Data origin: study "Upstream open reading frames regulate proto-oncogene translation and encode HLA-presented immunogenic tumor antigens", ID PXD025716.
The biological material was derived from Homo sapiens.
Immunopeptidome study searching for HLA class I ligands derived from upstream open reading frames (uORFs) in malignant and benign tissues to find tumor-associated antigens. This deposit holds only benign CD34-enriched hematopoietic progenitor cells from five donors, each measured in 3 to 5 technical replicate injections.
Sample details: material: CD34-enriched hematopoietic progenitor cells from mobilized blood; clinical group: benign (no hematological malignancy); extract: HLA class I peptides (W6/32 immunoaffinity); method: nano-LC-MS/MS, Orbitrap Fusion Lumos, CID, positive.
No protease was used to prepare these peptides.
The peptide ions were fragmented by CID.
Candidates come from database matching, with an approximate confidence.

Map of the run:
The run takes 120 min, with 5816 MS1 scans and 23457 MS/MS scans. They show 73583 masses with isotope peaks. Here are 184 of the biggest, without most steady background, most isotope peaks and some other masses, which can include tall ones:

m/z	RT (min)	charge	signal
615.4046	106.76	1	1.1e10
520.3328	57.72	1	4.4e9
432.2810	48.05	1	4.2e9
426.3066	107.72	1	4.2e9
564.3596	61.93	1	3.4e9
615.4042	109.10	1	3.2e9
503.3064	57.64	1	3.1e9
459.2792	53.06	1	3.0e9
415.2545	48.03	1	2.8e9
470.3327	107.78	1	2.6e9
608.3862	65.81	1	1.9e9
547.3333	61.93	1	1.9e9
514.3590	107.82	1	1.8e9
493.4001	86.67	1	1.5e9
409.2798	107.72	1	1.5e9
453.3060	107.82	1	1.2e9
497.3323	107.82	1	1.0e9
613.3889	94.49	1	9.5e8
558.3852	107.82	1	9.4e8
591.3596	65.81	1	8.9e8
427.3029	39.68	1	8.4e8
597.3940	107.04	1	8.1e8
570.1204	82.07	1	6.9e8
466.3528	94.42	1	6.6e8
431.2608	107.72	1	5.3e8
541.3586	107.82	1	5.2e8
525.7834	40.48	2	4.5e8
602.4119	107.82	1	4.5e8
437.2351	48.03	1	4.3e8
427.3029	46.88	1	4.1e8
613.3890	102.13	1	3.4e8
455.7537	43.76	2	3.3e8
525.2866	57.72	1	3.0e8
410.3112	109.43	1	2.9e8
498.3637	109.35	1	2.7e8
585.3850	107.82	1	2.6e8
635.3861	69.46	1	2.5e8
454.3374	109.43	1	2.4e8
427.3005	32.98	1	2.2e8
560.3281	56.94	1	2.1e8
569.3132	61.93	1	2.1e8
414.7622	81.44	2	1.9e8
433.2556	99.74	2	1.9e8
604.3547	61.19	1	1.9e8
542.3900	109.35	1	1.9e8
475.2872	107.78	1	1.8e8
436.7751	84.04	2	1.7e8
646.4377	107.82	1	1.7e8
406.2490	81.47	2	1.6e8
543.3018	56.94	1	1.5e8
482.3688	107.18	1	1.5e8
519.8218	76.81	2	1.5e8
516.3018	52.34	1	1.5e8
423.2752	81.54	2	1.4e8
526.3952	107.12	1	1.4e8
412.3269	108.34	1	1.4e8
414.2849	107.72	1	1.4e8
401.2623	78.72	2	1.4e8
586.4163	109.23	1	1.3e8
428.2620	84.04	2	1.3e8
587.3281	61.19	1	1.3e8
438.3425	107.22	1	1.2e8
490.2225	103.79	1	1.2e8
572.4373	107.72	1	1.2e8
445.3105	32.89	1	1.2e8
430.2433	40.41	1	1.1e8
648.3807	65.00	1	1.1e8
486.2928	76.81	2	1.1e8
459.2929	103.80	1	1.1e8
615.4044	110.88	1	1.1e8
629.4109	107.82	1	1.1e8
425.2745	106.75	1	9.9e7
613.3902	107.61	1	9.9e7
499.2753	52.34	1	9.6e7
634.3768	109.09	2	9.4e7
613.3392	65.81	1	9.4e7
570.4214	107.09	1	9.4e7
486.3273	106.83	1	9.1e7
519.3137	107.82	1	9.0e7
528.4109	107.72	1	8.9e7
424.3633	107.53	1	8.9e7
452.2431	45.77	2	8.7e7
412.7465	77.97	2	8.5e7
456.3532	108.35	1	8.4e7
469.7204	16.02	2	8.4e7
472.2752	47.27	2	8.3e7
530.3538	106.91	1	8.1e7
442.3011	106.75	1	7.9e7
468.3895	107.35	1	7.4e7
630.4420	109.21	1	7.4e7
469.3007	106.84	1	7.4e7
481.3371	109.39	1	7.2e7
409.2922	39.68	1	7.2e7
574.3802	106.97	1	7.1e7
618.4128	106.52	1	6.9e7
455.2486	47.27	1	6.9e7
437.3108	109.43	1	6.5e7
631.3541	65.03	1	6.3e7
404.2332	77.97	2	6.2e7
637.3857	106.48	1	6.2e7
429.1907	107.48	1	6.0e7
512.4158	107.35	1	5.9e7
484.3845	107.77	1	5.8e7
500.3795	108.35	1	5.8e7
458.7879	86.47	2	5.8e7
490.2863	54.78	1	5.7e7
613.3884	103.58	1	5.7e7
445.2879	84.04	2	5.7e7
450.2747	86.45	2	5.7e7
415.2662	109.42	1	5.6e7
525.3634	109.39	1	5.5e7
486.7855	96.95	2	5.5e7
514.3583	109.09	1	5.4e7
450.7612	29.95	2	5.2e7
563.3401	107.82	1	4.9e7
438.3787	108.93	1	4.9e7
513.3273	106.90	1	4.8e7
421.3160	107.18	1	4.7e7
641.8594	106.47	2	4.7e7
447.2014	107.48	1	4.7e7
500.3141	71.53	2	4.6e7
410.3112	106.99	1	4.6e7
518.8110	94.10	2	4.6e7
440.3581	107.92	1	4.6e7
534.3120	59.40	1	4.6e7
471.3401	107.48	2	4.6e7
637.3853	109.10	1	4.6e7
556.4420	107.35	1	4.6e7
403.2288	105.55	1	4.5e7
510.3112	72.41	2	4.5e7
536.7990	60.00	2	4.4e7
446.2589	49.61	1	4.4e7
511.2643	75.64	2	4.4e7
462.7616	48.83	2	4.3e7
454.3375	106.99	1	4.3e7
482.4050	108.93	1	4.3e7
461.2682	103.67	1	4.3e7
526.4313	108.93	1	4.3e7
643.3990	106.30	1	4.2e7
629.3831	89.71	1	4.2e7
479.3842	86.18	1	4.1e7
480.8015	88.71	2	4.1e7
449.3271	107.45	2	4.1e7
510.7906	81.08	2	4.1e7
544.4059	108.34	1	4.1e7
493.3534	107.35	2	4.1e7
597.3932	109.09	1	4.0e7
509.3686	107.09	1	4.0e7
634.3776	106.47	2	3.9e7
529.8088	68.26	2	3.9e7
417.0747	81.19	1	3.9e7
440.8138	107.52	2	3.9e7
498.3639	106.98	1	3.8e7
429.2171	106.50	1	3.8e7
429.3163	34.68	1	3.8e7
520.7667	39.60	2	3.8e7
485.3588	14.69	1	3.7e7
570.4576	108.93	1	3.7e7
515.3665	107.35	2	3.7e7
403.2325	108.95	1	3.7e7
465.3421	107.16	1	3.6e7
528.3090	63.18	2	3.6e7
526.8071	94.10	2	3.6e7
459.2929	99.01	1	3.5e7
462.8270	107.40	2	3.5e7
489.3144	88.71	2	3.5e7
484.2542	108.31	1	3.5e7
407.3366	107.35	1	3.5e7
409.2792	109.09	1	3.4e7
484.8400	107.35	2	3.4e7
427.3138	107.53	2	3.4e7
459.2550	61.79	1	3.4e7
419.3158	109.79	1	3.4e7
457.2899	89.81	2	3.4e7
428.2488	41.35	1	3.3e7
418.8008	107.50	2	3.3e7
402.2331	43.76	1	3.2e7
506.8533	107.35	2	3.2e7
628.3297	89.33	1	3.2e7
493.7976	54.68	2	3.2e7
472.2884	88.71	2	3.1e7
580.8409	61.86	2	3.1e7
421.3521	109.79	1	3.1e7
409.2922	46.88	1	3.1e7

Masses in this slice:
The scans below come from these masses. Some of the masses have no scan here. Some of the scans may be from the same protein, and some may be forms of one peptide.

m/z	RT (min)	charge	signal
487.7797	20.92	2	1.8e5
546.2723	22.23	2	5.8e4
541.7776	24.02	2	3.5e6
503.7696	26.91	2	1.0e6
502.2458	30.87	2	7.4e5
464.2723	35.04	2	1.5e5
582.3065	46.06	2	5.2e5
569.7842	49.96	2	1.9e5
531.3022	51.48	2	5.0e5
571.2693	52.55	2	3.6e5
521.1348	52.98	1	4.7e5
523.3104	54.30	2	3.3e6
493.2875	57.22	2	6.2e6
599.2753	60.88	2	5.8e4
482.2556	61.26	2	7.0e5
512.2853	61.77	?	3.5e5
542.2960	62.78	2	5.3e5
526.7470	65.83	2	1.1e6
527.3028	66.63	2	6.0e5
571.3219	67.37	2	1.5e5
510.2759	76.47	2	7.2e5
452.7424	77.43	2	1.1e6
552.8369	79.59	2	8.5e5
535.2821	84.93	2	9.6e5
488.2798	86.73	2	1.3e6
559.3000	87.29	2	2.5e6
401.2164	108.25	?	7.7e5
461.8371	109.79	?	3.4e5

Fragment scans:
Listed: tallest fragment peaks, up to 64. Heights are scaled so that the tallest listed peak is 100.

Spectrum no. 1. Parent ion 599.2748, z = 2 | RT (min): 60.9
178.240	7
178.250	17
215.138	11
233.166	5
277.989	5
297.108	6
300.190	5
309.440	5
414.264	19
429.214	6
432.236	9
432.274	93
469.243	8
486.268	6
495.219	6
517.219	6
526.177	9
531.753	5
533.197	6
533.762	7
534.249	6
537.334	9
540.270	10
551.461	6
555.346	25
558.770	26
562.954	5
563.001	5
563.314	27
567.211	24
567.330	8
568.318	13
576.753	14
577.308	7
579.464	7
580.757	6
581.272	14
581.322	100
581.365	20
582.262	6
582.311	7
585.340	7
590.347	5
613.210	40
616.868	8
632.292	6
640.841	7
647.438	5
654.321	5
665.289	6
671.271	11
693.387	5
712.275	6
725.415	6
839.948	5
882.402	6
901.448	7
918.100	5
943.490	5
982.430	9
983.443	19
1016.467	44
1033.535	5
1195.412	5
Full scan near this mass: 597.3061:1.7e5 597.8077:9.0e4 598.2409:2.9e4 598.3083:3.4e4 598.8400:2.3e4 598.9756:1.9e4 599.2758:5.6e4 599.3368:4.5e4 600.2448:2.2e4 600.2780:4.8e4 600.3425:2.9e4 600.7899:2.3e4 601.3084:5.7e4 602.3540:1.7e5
Peak identities: 297.108 y2, 526.177 y5, 613.210 y6, 712.275 y7, 486.268 b4, 585.340 b5, 901.448 b9, 1016.467 b10, 469.243 b4-NH3, 567.330 b5-H2O, 568.318 b5-NH3
Proposed peptides:
* QPLFVSGGDDY | firm

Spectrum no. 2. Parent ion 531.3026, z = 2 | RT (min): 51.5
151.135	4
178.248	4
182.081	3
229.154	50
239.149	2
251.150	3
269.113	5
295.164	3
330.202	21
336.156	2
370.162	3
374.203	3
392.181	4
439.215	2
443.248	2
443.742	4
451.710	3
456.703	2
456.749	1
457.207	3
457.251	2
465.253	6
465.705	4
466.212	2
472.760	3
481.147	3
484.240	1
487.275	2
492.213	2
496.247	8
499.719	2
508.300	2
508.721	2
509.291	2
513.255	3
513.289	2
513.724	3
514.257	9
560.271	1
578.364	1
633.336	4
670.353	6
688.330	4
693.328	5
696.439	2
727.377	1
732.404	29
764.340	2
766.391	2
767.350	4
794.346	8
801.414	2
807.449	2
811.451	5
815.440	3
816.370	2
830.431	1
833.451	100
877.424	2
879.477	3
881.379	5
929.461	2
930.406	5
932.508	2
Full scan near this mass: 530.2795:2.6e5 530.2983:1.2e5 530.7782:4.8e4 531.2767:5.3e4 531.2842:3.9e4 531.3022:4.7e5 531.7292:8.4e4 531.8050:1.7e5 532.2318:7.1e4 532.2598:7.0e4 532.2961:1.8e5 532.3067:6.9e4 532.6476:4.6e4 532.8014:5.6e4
Peak identities: 229.154 y2, 330.202 y3, 633.336 b5, 732.404 b6, 833.451 b7, 472.760 y8-H2O++, 239.149 b2-NH3, 815.440 b7-H2O, 456.749 b8-H2O++, 457.251 b8-H2O++ isotope
Proposed peptides:
* VRTFEVTPI | good

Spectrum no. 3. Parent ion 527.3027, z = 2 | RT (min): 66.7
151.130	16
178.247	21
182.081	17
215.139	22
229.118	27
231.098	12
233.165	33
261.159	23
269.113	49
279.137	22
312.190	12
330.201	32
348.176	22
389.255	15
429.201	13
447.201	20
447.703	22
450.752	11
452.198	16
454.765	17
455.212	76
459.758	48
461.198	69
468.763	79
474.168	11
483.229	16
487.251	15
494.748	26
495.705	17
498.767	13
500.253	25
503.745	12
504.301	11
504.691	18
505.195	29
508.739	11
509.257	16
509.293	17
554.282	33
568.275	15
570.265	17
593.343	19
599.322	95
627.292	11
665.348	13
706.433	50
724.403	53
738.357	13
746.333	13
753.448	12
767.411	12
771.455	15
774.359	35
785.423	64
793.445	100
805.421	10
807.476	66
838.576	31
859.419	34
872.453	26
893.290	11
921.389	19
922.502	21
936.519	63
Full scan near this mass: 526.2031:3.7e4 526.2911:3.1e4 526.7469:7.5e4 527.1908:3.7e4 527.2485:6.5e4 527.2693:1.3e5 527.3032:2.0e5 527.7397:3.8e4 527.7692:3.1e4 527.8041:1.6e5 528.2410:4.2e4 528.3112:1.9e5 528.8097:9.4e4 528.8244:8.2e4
Peak identities: 348.176 y3, 665.348 y6, 793.445 y7, 261.159 b2, 389.255 b3, 593.343 b5, 706.433 b6, 807.476 b7, 936.519 b8, 468.763 b8++, 229.118 y2-H2O, 459.758 b8-H2O++, 233.165 a2
Proposed peptides:
* FLKGFLTEV | firm
Likely interfering peptide: IHDGFGFM(+15.99)L, 2+, precursor 526.75. Ions: 279.137 y2, 483.229 y4, 570.265 b5, 627.292 b6, 774.359 b7, 921.389 b8

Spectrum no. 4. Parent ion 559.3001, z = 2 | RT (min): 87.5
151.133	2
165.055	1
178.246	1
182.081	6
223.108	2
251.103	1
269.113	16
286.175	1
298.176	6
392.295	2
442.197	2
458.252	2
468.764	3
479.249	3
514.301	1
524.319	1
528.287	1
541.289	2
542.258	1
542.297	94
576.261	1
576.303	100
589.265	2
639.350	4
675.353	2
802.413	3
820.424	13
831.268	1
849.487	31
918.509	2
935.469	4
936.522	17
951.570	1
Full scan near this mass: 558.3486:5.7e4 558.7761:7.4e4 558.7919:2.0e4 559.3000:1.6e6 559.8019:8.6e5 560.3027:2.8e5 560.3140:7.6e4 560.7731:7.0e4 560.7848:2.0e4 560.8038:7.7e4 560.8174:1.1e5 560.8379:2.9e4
Peak identities: 182.081 y1, 269.113 y2, 479.249 y4, 576.303 y5, 820.424 y7, 298.176 b3, 542.297 b5, 639.350 b6, 849.487 b8, 936.522 b9, 251.103 y2-H2O, 802.413 y7-H2O, 918.509 b9-H2O, 514.301 a5
Proposed peptides:
* SPIPFPPLSY | firm

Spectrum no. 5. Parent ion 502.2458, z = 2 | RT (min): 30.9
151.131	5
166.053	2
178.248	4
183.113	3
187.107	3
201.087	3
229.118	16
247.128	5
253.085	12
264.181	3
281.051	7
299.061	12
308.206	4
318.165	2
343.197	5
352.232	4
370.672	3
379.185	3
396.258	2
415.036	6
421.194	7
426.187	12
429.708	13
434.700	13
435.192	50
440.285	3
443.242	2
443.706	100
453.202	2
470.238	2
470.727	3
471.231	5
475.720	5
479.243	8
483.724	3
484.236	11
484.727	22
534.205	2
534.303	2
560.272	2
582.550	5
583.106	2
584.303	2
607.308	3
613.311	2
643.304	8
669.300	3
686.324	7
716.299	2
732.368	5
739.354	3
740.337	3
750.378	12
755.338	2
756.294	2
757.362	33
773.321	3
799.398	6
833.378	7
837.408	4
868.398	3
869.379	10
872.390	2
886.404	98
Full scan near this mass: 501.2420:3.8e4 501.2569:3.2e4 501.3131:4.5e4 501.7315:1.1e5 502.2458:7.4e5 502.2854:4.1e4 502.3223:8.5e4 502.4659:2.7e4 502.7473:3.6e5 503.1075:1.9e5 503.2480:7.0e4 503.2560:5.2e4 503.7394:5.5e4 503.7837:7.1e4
Peak identities: 247.128 y2, 318.165 y3, 833.378 y7, 471.231 b4, 686.324 b6, 757.362 b7, 379.185 b7++, 886.404 b8, 443.706 b8++, 229.118 y2-H2O, 669.300 b6-NH3, 739.354 b7-H2O, 740.337 b7-NH3, 370.672 b7-NH3++, 868.398 b8-H2O, 869.379 b8-NH3, 434.700 b8-H2O++, 435.192 b8-NH3++, 443.242 a4, 201.087 AE internal
Proposed peptides:
* GLYHTNAEV | firm

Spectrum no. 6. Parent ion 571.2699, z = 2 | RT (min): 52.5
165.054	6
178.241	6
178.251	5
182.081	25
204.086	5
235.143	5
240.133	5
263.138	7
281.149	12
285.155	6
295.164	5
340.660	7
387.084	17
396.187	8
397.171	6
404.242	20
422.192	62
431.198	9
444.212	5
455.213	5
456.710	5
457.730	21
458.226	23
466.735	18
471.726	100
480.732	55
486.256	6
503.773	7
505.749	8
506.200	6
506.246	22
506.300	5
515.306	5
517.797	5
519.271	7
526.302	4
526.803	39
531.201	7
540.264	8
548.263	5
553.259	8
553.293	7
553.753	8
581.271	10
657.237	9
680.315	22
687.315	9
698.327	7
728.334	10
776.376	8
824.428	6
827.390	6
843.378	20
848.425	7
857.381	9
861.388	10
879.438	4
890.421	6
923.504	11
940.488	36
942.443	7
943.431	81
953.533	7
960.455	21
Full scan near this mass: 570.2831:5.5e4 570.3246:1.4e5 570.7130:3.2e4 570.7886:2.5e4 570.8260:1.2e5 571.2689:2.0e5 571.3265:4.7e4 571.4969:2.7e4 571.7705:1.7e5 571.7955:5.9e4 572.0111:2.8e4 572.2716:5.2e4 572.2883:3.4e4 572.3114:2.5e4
Peak identities: 182.081 y1, 281.149 y2, 444.212 y3, 581.271 y4, 728.334 y5, 857.381 y6, 285.155 b3, 698.327 b6, 861.388 b7, 431.198 b7++, 960.455 b8, 480.732 b8++, 263.138 y2-H2O, 396.187 b4-H2O, 397.171 b4-NH3, 680.315 b6-H2O, 340.660 b6-H2O++, 843.378 b7-H2O, 422.192 b7-H2O++, 942.443 b8-H2O, 943.431 b8-NH3, 471.726 b8-H2O++
Proposed peptides:
* QGVEFHYVY | firm

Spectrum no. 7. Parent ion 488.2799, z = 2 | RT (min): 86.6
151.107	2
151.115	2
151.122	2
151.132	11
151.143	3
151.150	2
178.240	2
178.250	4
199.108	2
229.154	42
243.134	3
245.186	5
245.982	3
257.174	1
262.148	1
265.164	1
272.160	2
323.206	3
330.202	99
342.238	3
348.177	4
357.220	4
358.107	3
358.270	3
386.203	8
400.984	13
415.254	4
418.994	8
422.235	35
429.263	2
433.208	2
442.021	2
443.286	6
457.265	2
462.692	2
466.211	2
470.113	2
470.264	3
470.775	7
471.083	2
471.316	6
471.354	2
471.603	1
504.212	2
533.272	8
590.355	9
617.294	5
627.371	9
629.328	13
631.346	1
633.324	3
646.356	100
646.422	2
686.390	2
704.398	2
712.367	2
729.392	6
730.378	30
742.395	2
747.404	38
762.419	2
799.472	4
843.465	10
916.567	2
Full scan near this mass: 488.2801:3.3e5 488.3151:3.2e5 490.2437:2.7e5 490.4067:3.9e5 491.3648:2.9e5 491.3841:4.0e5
Peak identities: 229.154 y2, 330.202 y3, 443.286 y4, 590.355 y5, 704.398 y6, 272.160 b3, 386.203 b4, 533.272 b5, 646.356 b6, 747.404 b7, 686.390 y6-H2O, 799.472 y7-H2O, 629.328 b6-NH3, 729.392 b7-H2O, 730.378 b7-NH3, 199.108 TP internal
Proposed peptides:
* SALNFLTPL | firm

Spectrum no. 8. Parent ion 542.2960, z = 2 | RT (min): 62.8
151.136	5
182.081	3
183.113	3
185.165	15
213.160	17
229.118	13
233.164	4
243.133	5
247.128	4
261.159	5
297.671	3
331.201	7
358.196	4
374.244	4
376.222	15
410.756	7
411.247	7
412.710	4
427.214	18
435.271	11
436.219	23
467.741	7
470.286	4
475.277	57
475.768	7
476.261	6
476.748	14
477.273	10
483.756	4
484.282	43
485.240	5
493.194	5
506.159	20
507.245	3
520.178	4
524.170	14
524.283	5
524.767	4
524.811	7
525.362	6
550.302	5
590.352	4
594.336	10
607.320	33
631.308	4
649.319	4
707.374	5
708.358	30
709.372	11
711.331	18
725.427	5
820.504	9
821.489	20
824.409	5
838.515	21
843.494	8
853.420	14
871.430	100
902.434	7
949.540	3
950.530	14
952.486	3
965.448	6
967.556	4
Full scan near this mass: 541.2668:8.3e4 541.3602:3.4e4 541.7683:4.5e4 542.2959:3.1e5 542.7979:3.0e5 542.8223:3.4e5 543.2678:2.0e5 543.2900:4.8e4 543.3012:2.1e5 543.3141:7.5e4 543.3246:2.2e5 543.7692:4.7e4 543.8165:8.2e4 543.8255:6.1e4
Peak identities: 435.271 y3, 550.302 y4, 607.320 y5, 871.430 y7, 436.219 y7++, 213.160 b2, 376.222 b3, 477.273 b4, 649.319 b6, 952.486 b8, 476.748 b8++, 853.420 y7-H2O, 427.214 y7-H2O++, 483.756 y8-H2O++, 631.308 b6-H2O, 467.741 b8-H2O++, 185.165 a2
Proposed peptides:
* VLYTGDFRL | firm
Likely interfering peptide: QLVRDLLEV, 2+, precursor 542.82. Ions: 247.128 y2, 725.427 b6, 838.515 b7, 843.494 y7, 967.556 b8

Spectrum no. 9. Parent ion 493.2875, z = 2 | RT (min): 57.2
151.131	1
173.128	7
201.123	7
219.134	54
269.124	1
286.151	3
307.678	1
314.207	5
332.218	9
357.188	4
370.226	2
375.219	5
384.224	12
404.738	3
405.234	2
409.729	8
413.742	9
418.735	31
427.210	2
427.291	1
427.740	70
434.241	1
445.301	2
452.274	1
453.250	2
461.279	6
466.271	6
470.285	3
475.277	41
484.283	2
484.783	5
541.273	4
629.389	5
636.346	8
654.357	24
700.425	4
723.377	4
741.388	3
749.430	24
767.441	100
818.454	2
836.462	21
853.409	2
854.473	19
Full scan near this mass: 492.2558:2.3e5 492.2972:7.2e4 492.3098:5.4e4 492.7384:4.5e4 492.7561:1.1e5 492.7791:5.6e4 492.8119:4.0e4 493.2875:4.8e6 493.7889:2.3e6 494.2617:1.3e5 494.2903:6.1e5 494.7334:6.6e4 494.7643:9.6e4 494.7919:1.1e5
Peak identities: no assignments
Proposed peptides: unknown

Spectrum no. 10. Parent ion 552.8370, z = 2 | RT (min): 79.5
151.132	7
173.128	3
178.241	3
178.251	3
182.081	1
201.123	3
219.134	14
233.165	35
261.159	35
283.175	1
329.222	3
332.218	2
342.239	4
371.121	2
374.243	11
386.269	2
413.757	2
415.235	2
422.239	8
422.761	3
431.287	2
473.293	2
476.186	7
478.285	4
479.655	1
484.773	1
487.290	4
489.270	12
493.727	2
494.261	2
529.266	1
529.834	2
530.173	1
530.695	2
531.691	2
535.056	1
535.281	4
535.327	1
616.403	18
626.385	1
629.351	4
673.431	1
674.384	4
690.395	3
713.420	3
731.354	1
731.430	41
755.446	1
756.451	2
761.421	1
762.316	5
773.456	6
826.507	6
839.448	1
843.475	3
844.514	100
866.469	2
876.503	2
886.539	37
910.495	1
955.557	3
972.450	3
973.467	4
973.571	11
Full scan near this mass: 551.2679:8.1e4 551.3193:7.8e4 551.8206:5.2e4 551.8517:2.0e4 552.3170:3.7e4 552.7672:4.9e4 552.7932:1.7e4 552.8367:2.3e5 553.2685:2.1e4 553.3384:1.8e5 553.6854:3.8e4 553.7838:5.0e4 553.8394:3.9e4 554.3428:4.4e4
Peak identities: 219.134 y2, 332.218 y3, 431.287 y4, 616.403 y6, 731.430 y7, 844.514 y8, 422.761 y8++, 261.159 b2, 374.243 b3, 489.270 b4, 674.384 b6, 773.456 b7, 886.539 b8, 973.571 b9, 487.290 b9++, 201.123 y2-H2O, 713.420 y7-H2O, 826.507 y8-H2O, 413.757 y8-H2O++, 755.446 b7-H2O, 955.557 b9-H2O, 478.285 b9-H2O++, 233.165 a2
Proposed peptides:
* FLLDGKVLSL | firm

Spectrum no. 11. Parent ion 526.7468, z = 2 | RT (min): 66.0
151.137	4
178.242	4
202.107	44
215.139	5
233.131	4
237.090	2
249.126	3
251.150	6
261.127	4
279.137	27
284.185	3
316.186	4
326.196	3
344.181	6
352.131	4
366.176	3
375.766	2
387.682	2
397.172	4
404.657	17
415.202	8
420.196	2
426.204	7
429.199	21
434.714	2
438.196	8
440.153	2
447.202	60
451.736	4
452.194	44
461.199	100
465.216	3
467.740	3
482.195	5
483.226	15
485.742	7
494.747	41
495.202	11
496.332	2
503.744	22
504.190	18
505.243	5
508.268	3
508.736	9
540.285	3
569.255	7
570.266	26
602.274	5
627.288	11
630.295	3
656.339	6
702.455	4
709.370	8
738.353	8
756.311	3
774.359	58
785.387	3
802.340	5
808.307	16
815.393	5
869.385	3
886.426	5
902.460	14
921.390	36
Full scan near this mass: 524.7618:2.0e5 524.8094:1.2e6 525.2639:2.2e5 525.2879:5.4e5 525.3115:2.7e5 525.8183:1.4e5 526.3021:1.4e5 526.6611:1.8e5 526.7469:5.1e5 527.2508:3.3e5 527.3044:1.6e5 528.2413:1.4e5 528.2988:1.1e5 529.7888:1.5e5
Peak identities: 279.137 y2, 426.204 y3, 483.226 y4, 630.295 y5, 802.340 y7, 251.150 b2, 366.176 b3, 570.266 b5, 627.288 b6, 774.359 b7, 387.682 b7++, 921.390 b8, 461.199 b8++, 215.139 y2-CH4SO, 261.127 y2-H2O, 465.216 y4-H2O, 452.194 b8-H2O++, 494.747 prec-CH4SO++, 352.131 GFM(+15.99) internal
Proposed peptides:
* IHDGFGFM(+15.99)L | firm

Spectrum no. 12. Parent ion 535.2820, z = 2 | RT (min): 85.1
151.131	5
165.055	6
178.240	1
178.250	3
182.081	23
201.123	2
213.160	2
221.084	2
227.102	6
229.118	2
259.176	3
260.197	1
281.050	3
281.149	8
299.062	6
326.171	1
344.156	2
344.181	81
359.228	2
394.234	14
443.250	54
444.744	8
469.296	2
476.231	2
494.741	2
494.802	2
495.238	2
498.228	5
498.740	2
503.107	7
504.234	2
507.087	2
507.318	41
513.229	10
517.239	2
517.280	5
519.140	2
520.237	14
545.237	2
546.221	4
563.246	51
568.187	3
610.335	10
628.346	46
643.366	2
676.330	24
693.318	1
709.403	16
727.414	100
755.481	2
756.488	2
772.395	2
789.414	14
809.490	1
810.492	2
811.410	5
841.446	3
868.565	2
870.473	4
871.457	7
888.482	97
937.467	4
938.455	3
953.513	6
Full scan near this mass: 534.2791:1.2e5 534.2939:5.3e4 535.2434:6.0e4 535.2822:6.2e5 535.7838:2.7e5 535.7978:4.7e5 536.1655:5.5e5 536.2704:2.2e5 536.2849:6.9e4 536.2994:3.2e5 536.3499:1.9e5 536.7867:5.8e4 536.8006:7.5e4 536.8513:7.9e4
Peak identities: 182.081 y1, 281.149 y2, 394.234 y3, 507.318 y4, 841.446 y7, 229.118 b2, 563.246 b5, 676.330 b6, 789.414 b7, 888.482 b8, 545.237 b5-H2O, 546.221 b5-NH3, 870.473 b8-H2O, 871.457 b8-NH3, 201.123 a2, 213.160 LV internal
Proposed peptides:
* DINGYILVY | firm

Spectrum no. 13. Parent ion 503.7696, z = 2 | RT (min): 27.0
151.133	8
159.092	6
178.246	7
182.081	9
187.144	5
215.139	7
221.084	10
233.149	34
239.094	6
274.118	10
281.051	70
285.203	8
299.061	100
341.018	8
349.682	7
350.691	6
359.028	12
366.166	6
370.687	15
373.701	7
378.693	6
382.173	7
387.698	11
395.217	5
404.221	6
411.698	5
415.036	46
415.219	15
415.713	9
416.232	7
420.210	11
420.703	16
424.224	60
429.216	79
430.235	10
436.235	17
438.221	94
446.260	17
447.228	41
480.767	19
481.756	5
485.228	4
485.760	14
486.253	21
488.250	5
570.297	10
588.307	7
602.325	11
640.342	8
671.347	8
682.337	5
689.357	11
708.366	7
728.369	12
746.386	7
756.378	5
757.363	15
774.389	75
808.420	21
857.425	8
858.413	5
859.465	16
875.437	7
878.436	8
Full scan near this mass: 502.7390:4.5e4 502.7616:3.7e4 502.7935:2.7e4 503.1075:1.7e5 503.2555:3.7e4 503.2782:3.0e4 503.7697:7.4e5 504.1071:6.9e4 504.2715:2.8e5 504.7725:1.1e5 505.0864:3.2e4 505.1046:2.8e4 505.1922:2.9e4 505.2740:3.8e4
Peak identities: 233.149 y2, 878.436 y7, 285.203 b2, 588.307 b5, 774.389 b6, 387.698 b6++, 875.437 b7, 438.221 b7++, 215.139 y2-H2O, 488.250 y4-H2O, 570.297 b5-H2O, 756.378 b6-H2O, 757.363 b6-NH3, 378.693 b6-H2O++, 857.425 b7-H2O, 858.413 b7-NH3, 429.216 b7-H2O++, 159.092 imm W
Proposed peptides:
* KRSESWTL | firm

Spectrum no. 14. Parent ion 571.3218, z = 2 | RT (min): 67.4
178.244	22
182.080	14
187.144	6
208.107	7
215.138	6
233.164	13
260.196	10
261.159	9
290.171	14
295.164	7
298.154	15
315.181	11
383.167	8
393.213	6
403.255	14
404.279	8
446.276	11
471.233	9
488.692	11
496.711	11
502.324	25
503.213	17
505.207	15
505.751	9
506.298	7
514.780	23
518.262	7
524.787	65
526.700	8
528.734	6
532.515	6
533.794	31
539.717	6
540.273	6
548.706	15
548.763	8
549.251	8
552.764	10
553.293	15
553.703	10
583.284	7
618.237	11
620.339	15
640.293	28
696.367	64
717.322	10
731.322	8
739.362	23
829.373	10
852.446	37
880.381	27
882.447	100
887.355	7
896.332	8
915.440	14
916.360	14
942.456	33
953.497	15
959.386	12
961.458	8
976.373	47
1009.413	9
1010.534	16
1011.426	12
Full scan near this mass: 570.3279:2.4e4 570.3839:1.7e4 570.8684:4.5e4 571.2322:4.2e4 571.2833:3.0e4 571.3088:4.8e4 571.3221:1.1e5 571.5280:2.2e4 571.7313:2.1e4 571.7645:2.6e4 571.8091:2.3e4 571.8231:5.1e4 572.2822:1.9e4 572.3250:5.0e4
Peak identities: 260.196 y2, 446.276 y3, 383.167 b3, 583.284 b5, 696.367 b6, 882.447 b7, 1010.534 b8
Proposed peptides:
* (-17.03)-QRDSLLWKL | tentative
* RPVDDIWKL | tentative

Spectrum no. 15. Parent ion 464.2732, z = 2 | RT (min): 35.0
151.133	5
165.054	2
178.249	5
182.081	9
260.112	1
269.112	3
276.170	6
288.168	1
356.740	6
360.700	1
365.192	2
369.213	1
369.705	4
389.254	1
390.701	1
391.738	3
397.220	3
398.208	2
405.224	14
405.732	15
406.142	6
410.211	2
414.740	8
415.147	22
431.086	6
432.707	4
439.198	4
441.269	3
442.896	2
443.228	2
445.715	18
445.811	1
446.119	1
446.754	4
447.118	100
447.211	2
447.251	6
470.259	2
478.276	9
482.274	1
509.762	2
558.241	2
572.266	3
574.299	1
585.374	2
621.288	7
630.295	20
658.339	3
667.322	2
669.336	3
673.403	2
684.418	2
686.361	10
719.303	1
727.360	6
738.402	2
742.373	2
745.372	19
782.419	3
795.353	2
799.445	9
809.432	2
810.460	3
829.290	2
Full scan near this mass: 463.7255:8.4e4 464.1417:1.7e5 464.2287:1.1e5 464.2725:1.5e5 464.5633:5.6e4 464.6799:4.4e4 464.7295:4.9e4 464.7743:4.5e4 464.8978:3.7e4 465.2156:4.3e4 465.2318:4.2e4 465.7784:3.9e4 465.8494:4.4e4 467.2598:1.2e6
Peak identities: 482.274 y4, 686.361 y6, 799.445 y7, 673.403 b6, 810.460 b7, 405.732 b7++, 669.336 y6-NH3, 782.419 y7-NH3, 397.220 b7-NH3++
Proposed peptides:
* KLGFINHV | good
Likely interfering peptide: NHILPPM(+15.99)DHSTI, 3+, precursor 464.23. Ions: 365.192 b3, 478.276 b4, 572.266 y5, 719.303 y6

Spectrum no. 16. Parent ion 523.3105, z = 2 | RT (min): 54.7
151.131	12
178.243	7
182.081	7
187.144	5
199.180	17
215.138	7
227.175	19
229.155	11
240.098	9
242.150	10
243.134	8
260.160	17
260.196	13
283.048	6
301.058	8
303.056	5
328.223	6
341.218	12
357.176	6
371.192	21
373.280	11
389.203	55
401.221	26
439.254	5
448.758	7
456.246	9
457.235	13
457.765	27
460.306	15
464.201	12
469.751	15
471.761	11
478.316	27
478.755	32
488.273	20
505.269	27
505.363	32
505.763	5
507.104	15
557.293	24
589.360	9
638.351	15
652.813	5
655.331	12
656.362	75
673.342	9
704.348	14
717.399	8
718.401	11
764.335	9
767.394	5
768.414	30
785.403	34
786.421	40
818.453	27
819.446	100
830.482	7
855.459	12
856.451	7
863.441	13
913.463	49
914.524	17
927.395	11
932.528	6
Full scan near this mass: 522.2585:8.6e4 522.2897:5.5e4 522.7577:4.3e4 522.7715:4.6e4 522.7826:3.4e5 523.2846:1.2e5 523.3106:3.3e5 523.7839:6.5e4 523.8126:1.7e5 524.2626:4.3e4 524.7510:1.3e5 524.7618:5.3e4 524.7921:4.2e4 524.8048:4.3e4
Peak identities: 260.196 y2, 373.280 y3, 589.360 y5, 718.401 y6, 819.446 y7, 932.528 y8, 227.175 b2, 328.223 b3, 673.342 b6, 786.421 b7, 914.524 b8, 457.765 b8++, 401.221 y7-H2O++, 439.254 b4-H2O, 655.331 b6-H2O, 768.414 b7-H2O, 448.758 b8-H2O++, 199.180 a2
Proposed peptides:
* ILTESEIKL | firm
Likely interfering peptide: VLQDTVEQL, 2+, precursor 522.78. Ions: 260.160 y2, 341.218 b3, 389.203 y3, 456.246 b4, 488.273 y4, 557.293 b5, 656.362 b6, 704.348 y6, 785.403 b7, 913.463 b8

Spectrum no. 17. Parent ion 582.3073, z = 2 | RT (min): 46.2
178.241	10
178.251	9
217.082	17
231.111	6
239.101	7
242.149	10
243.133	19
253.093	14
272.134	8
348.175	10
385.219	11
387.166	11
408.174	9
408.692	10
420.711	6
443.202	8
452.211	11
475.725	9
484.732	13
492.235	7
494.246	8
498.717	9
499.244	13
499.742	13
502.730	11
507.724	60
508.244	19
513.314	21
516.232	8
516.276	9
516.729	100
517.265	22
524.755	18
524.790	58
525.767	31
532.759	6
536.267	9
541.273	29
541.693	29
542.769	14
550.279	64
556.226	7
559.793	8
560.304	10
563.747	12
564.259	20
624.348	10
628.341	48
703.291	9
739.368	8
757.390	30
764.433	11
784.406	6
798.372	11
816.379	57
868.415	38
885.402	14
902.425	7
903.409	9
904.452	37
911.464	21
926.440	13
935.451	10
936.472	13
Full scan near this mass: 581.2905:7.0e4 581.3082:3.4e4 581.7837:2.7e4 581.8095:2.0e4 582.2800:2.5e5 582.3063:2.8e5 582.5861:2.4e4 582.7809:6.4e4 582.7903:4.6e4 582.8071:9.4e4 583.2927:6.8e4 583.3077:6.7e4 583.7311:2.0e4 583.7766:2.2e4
Peak identities: 536.267 y4, 524.790 y8++, 272.134 b2, 385.219 b3, 513.314 b4, 628.341 b5, 757.390 b6, 904.452 b7, 242.149 y2-H2O, 243.133 y2-NH3, 516.276 y8-NH3++, 739.368 b6-H2O, 508.244 b8-NH3++
Proposed peptides:
* DRIKDEFQL | firm
Likely interfering peptide: DHM(+15.99)RFISEL, 2+, precursor 582.28. Ions: 253.093 b2, 348.175 y3, 556.226 b4, 764.433 y6, 816.379 b6, 903.409 b7, 911.464 y7

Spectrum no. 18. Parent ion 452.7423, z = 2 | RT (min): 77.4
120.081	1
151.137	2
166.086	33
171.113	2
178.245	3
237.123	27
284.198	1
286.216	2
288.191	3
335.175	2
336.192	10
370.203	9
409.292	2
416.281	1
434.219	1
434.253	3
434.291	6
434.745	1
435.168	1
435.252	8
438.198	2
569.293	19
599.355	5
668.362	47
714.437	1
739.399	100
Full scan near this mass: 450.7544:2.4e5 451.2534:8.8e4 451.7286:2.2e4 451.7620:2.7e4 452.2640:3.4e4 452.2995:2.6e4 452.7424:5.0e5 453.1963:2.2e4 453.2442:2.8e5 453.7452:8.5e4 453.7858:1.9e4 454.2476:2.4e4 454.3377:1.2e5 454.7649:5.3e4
Peak identities: 166.086 y1, 237.123 y2, 336.192 y3, 569.293 b6, 668.362 b7, 739.399 b8, 438.198 b5-H2O, 171.113 VA internal, 284.198 IVA internal, 120.081 imm F
Proposed peptides:
* DPGSVIVAF | good

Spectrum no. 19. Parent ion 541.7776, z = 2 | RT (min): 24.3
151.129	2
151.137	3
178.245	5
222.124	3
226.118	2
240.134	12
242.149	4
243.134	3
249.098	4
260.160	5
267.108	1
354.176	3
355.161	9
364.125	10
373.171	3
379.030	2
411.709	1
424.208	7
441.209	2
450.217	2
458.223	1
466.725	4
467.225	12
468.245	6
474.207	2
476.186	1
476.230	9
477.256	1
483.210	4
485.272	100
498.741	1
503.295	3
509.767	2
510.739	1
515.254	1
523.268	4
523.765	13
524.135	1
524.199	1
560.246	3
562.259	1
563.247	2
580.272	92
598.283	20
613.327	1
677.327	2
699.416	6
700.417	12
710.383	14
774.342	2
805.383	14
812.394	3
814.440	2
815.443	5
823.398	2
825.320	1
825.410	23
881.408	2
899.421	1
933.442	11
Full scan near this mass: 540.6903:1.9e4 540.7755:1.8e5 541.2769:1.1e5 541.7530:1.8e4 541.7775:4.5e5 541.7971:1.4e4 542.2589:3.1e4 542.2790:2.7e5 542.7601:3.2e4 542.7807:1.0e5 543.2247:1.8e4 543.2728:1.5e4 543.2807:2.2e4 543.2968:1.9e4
Peak identities: 260.160 y2, 485.272 y4, 613.327 y5, 710.383 y6, 825.410 y7, 477.256 y8++, 373.171 b3, 598.283 b5, 823.398 b7, 476.230 b8++, 242.149 y2-H2O, 243.134 y2-NH3, 468.245 y4-NH3, 240.134 b2-H2O, 355.161 b3-H2O, 580.272 b5-H2O, 677.327 b6-H2O, 805.383 b7-H2O, 933.442 b8-H2O, 467.225 b8-H2O++, 226.118 PQ internal, 354.176 QPQ internal
Proposed peptides:
* EKDPQPQQL | firm

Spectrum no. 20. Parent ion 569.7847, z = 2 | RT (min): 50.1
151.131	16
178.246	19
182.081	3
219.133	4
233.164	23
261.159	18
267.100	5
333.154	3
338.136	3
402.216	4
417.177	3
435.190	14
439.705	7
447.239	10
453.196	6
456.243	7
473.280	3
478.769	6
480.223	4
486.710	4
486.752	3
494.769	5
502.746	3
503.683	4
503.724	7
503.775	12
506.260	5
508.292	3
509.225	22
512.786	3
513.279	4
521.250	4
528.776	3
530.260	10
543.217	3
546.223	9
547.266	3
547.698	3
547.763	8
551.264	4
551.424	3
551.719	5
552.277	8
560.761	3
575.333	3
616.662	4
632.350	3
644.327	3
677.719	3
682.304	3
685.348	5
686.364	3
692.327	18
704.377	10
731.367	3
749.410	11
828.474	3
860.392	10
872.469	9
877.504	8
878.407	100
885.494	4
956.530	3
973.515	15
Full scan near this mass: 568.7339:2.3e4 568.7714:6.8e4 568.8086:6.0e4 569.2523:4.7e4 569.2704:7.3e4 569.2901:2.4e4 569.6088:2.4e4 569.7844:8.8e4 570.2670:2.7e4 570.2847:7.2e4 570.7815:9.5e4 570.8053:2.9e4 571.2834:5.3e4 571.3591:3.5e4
Peak identities: 267.100 y2, 338.136 y3, 435.190 y4, 692.327 y6, 878.407 y7, 439.705 y7++, 261.159 b2, 447.239 b3, 575.333 b4, 704.377 b5, 872.469 b7, 973.515 b8, 417.177 y4-H2O, 546.223 y5-H2O, 860.392 y7-H2O, 686.364 b5-H2O, 233.164 a2
Proposed peptides:
* FLWKEPATM(+15.99) | firm

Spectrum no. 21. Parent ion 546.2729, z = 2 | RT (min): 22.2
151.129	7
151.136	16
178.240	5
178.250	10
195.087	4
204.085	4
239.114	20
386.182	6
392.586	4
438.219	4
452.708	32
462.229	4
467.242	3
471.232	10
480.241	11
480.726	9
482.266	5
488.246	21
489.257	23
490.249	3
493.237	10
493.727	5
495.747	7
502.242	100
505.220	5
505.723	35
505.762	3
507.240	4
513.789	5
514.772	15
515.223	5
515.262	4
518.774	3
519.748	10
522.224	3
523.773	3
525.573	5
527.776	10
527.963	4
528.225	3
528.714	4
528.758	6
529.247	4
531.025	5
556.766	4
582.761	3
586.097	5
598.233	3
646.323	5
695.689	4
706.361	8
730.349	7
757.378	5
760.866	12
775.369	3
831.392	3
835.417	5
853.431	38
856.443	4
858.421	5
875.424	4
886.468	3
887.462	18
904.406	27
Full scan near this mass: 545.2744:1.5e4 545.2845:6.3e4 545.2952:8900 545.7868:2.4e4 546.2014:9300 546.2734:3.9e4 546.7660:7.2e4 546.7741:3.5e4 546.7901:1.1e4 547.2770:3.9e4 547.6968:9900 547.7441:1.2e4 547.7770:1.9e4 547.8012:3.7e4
Peak identities: 706.361 y6, 853.431 y7, 495.747 y8++, 239.114 b2, 386.182 b3, 515.223 b4, 730.349 b6, 831.392 b7, 480.726 b8++, 835.417 y7-H2O
Proposed peptides:
* THFESKTEL | firm

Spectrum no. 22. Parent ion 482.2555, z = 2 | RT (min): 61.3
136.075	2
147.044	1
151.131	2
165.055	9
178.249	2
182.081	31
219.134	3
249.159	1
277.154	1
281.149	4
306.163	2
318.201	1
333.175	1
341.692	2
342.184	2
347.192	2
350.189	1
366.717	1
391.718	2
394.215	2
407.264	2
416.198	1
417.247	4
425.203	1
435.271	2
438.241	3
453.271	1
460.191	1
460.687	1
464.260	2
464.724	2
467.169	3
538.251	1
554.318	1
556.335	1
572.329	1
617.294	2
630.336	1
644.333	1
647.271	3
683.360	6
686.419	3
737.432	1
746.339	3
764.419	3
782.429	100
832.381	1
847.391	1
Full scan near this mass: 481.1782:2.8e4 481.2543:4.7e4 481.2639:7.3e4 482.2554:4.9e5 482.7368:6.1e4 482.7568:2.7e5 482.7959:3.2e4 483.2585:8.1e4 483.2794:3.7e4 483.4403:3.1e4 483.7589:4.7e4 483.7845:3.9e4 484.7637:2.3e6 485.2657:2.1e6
Peak identities: 182.081 y1, 281.149 y2, 453.271 b4, 554.318 b5, 683.360 b6, 782.429 b7, 764.419 b7-H2O, 136.075 imm Y
Proposed peptides:
* LPLETEVY | tentative
* FRLHEVY | tentative

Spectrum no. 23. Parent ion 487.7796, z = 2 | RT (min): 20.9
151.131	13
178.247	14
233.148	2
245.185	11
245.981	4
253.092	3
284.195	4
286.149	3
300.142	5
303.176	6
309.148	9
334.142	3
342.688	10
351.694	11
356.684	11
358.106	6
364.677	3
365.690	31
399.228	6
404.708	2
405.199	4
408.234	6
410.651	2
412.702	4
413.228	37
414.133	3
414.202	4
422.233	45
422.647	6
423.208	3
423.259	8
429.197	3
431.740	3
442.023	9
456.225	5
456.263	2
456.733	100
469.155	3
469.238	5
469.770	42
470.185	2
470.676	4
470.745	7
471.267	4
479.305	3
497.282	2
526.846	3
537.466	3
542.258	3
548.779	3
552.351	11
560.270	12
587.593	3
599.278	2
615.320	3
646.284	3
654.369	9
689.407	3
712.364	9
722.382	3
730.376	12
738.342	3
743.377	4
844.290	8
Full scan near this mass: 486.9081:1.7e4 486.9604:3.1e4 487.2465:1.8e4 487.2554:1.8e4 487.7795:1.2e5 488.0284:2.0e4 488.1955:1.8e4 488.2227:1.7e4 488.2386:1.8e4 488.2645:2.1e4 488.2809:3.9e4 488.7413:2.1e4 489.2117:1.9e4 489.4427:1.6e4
Peak identities: 245.185 y2, 552.351 y5, 689.407 y6, 423.259 y7++, 286.149 b2, 423.208 b3, 560.270 b4, 309.148 b5++, 730.376 b6, 365.690 b6++, 422.233 b7++, 405.199 b3-H2O, 542.258 b4-H2O, 599.278 b5-H2O, 300.142 b5-H2O++, 712.364 b6-H2O, 356.684 b6-H2O++, 413.228 b7-H2O++, 284.195 GIL internal
Proposed peptides:
* ERHHGILL | firm

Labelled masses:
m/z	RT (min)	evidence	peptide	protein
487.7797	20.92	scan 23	ERHHGILL	AP1G2
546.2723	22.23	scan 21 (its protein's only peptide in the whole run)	THFESKTEL	ARID1A (rests on one peptide)
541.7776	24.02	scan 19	EKDPQPQQL	PRAM1
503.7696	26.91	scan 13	KRSESWTL	TRIM22
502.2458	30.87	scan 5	GLYHTNAEV	SH2D3C
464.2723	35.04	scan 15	KLGFINHV	ELMO1
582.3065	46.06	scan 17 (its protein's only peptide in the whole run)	DRIKDEFQL	TLE5 (rests on one peptide)
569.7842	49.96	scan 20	FLWKEPATM(+15.99)	TCF25
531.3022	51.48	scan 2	VRTFEVTPI	LBR
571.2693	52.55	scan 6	QGVEFHYVY	LBR
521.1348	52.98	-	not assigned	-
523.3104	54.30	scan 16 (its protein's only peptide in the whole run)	ILTESEIKL	TSNAX (rests on one peptide)
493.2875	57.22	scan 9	not assigned	-
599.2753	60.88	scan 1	QPLFVSGGDDY	COPA
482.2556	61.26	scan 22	LPLETEVY (uncertain)	PRAM1, if the peptide is right
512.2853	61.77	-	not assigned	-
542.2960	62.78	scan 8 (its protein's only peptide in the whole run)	VLYTGDFRL	DCLRE1C (rests on one peptide)
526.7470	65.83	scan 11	IHDGFGFM(+15.99)L	LBR
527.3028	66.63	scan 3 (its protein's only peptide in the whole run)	FLKGFLTEV	PLEKHA8P1 (or a close relative) (rests on one peptide)
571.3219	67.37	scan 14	(-17.03)-QRDSLLWKL (uncertain)	STK11IP, if the peptide is right
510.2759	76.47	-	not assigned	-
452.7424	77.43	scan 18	DPGSVIVAF	KDM5C (or a close relative)
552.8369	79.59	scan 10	FLLDGKVLSL	STK11IP
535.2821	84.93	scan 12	DINGYILVY	RHEB
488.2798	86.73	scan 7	SALNFLTPL	SH3GLB1
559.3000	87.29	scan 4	SPIPFPPLSY	PRPF8
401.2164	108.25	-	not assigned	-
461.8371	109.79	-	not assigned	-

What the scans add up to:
- Scans 2, 6 and 11: 3 peptides of Delta(14)-sterol reductase LBR (LBR, Q14739). These scans cover residues 194-202, 315-323 and 448-456 of its 615 residues.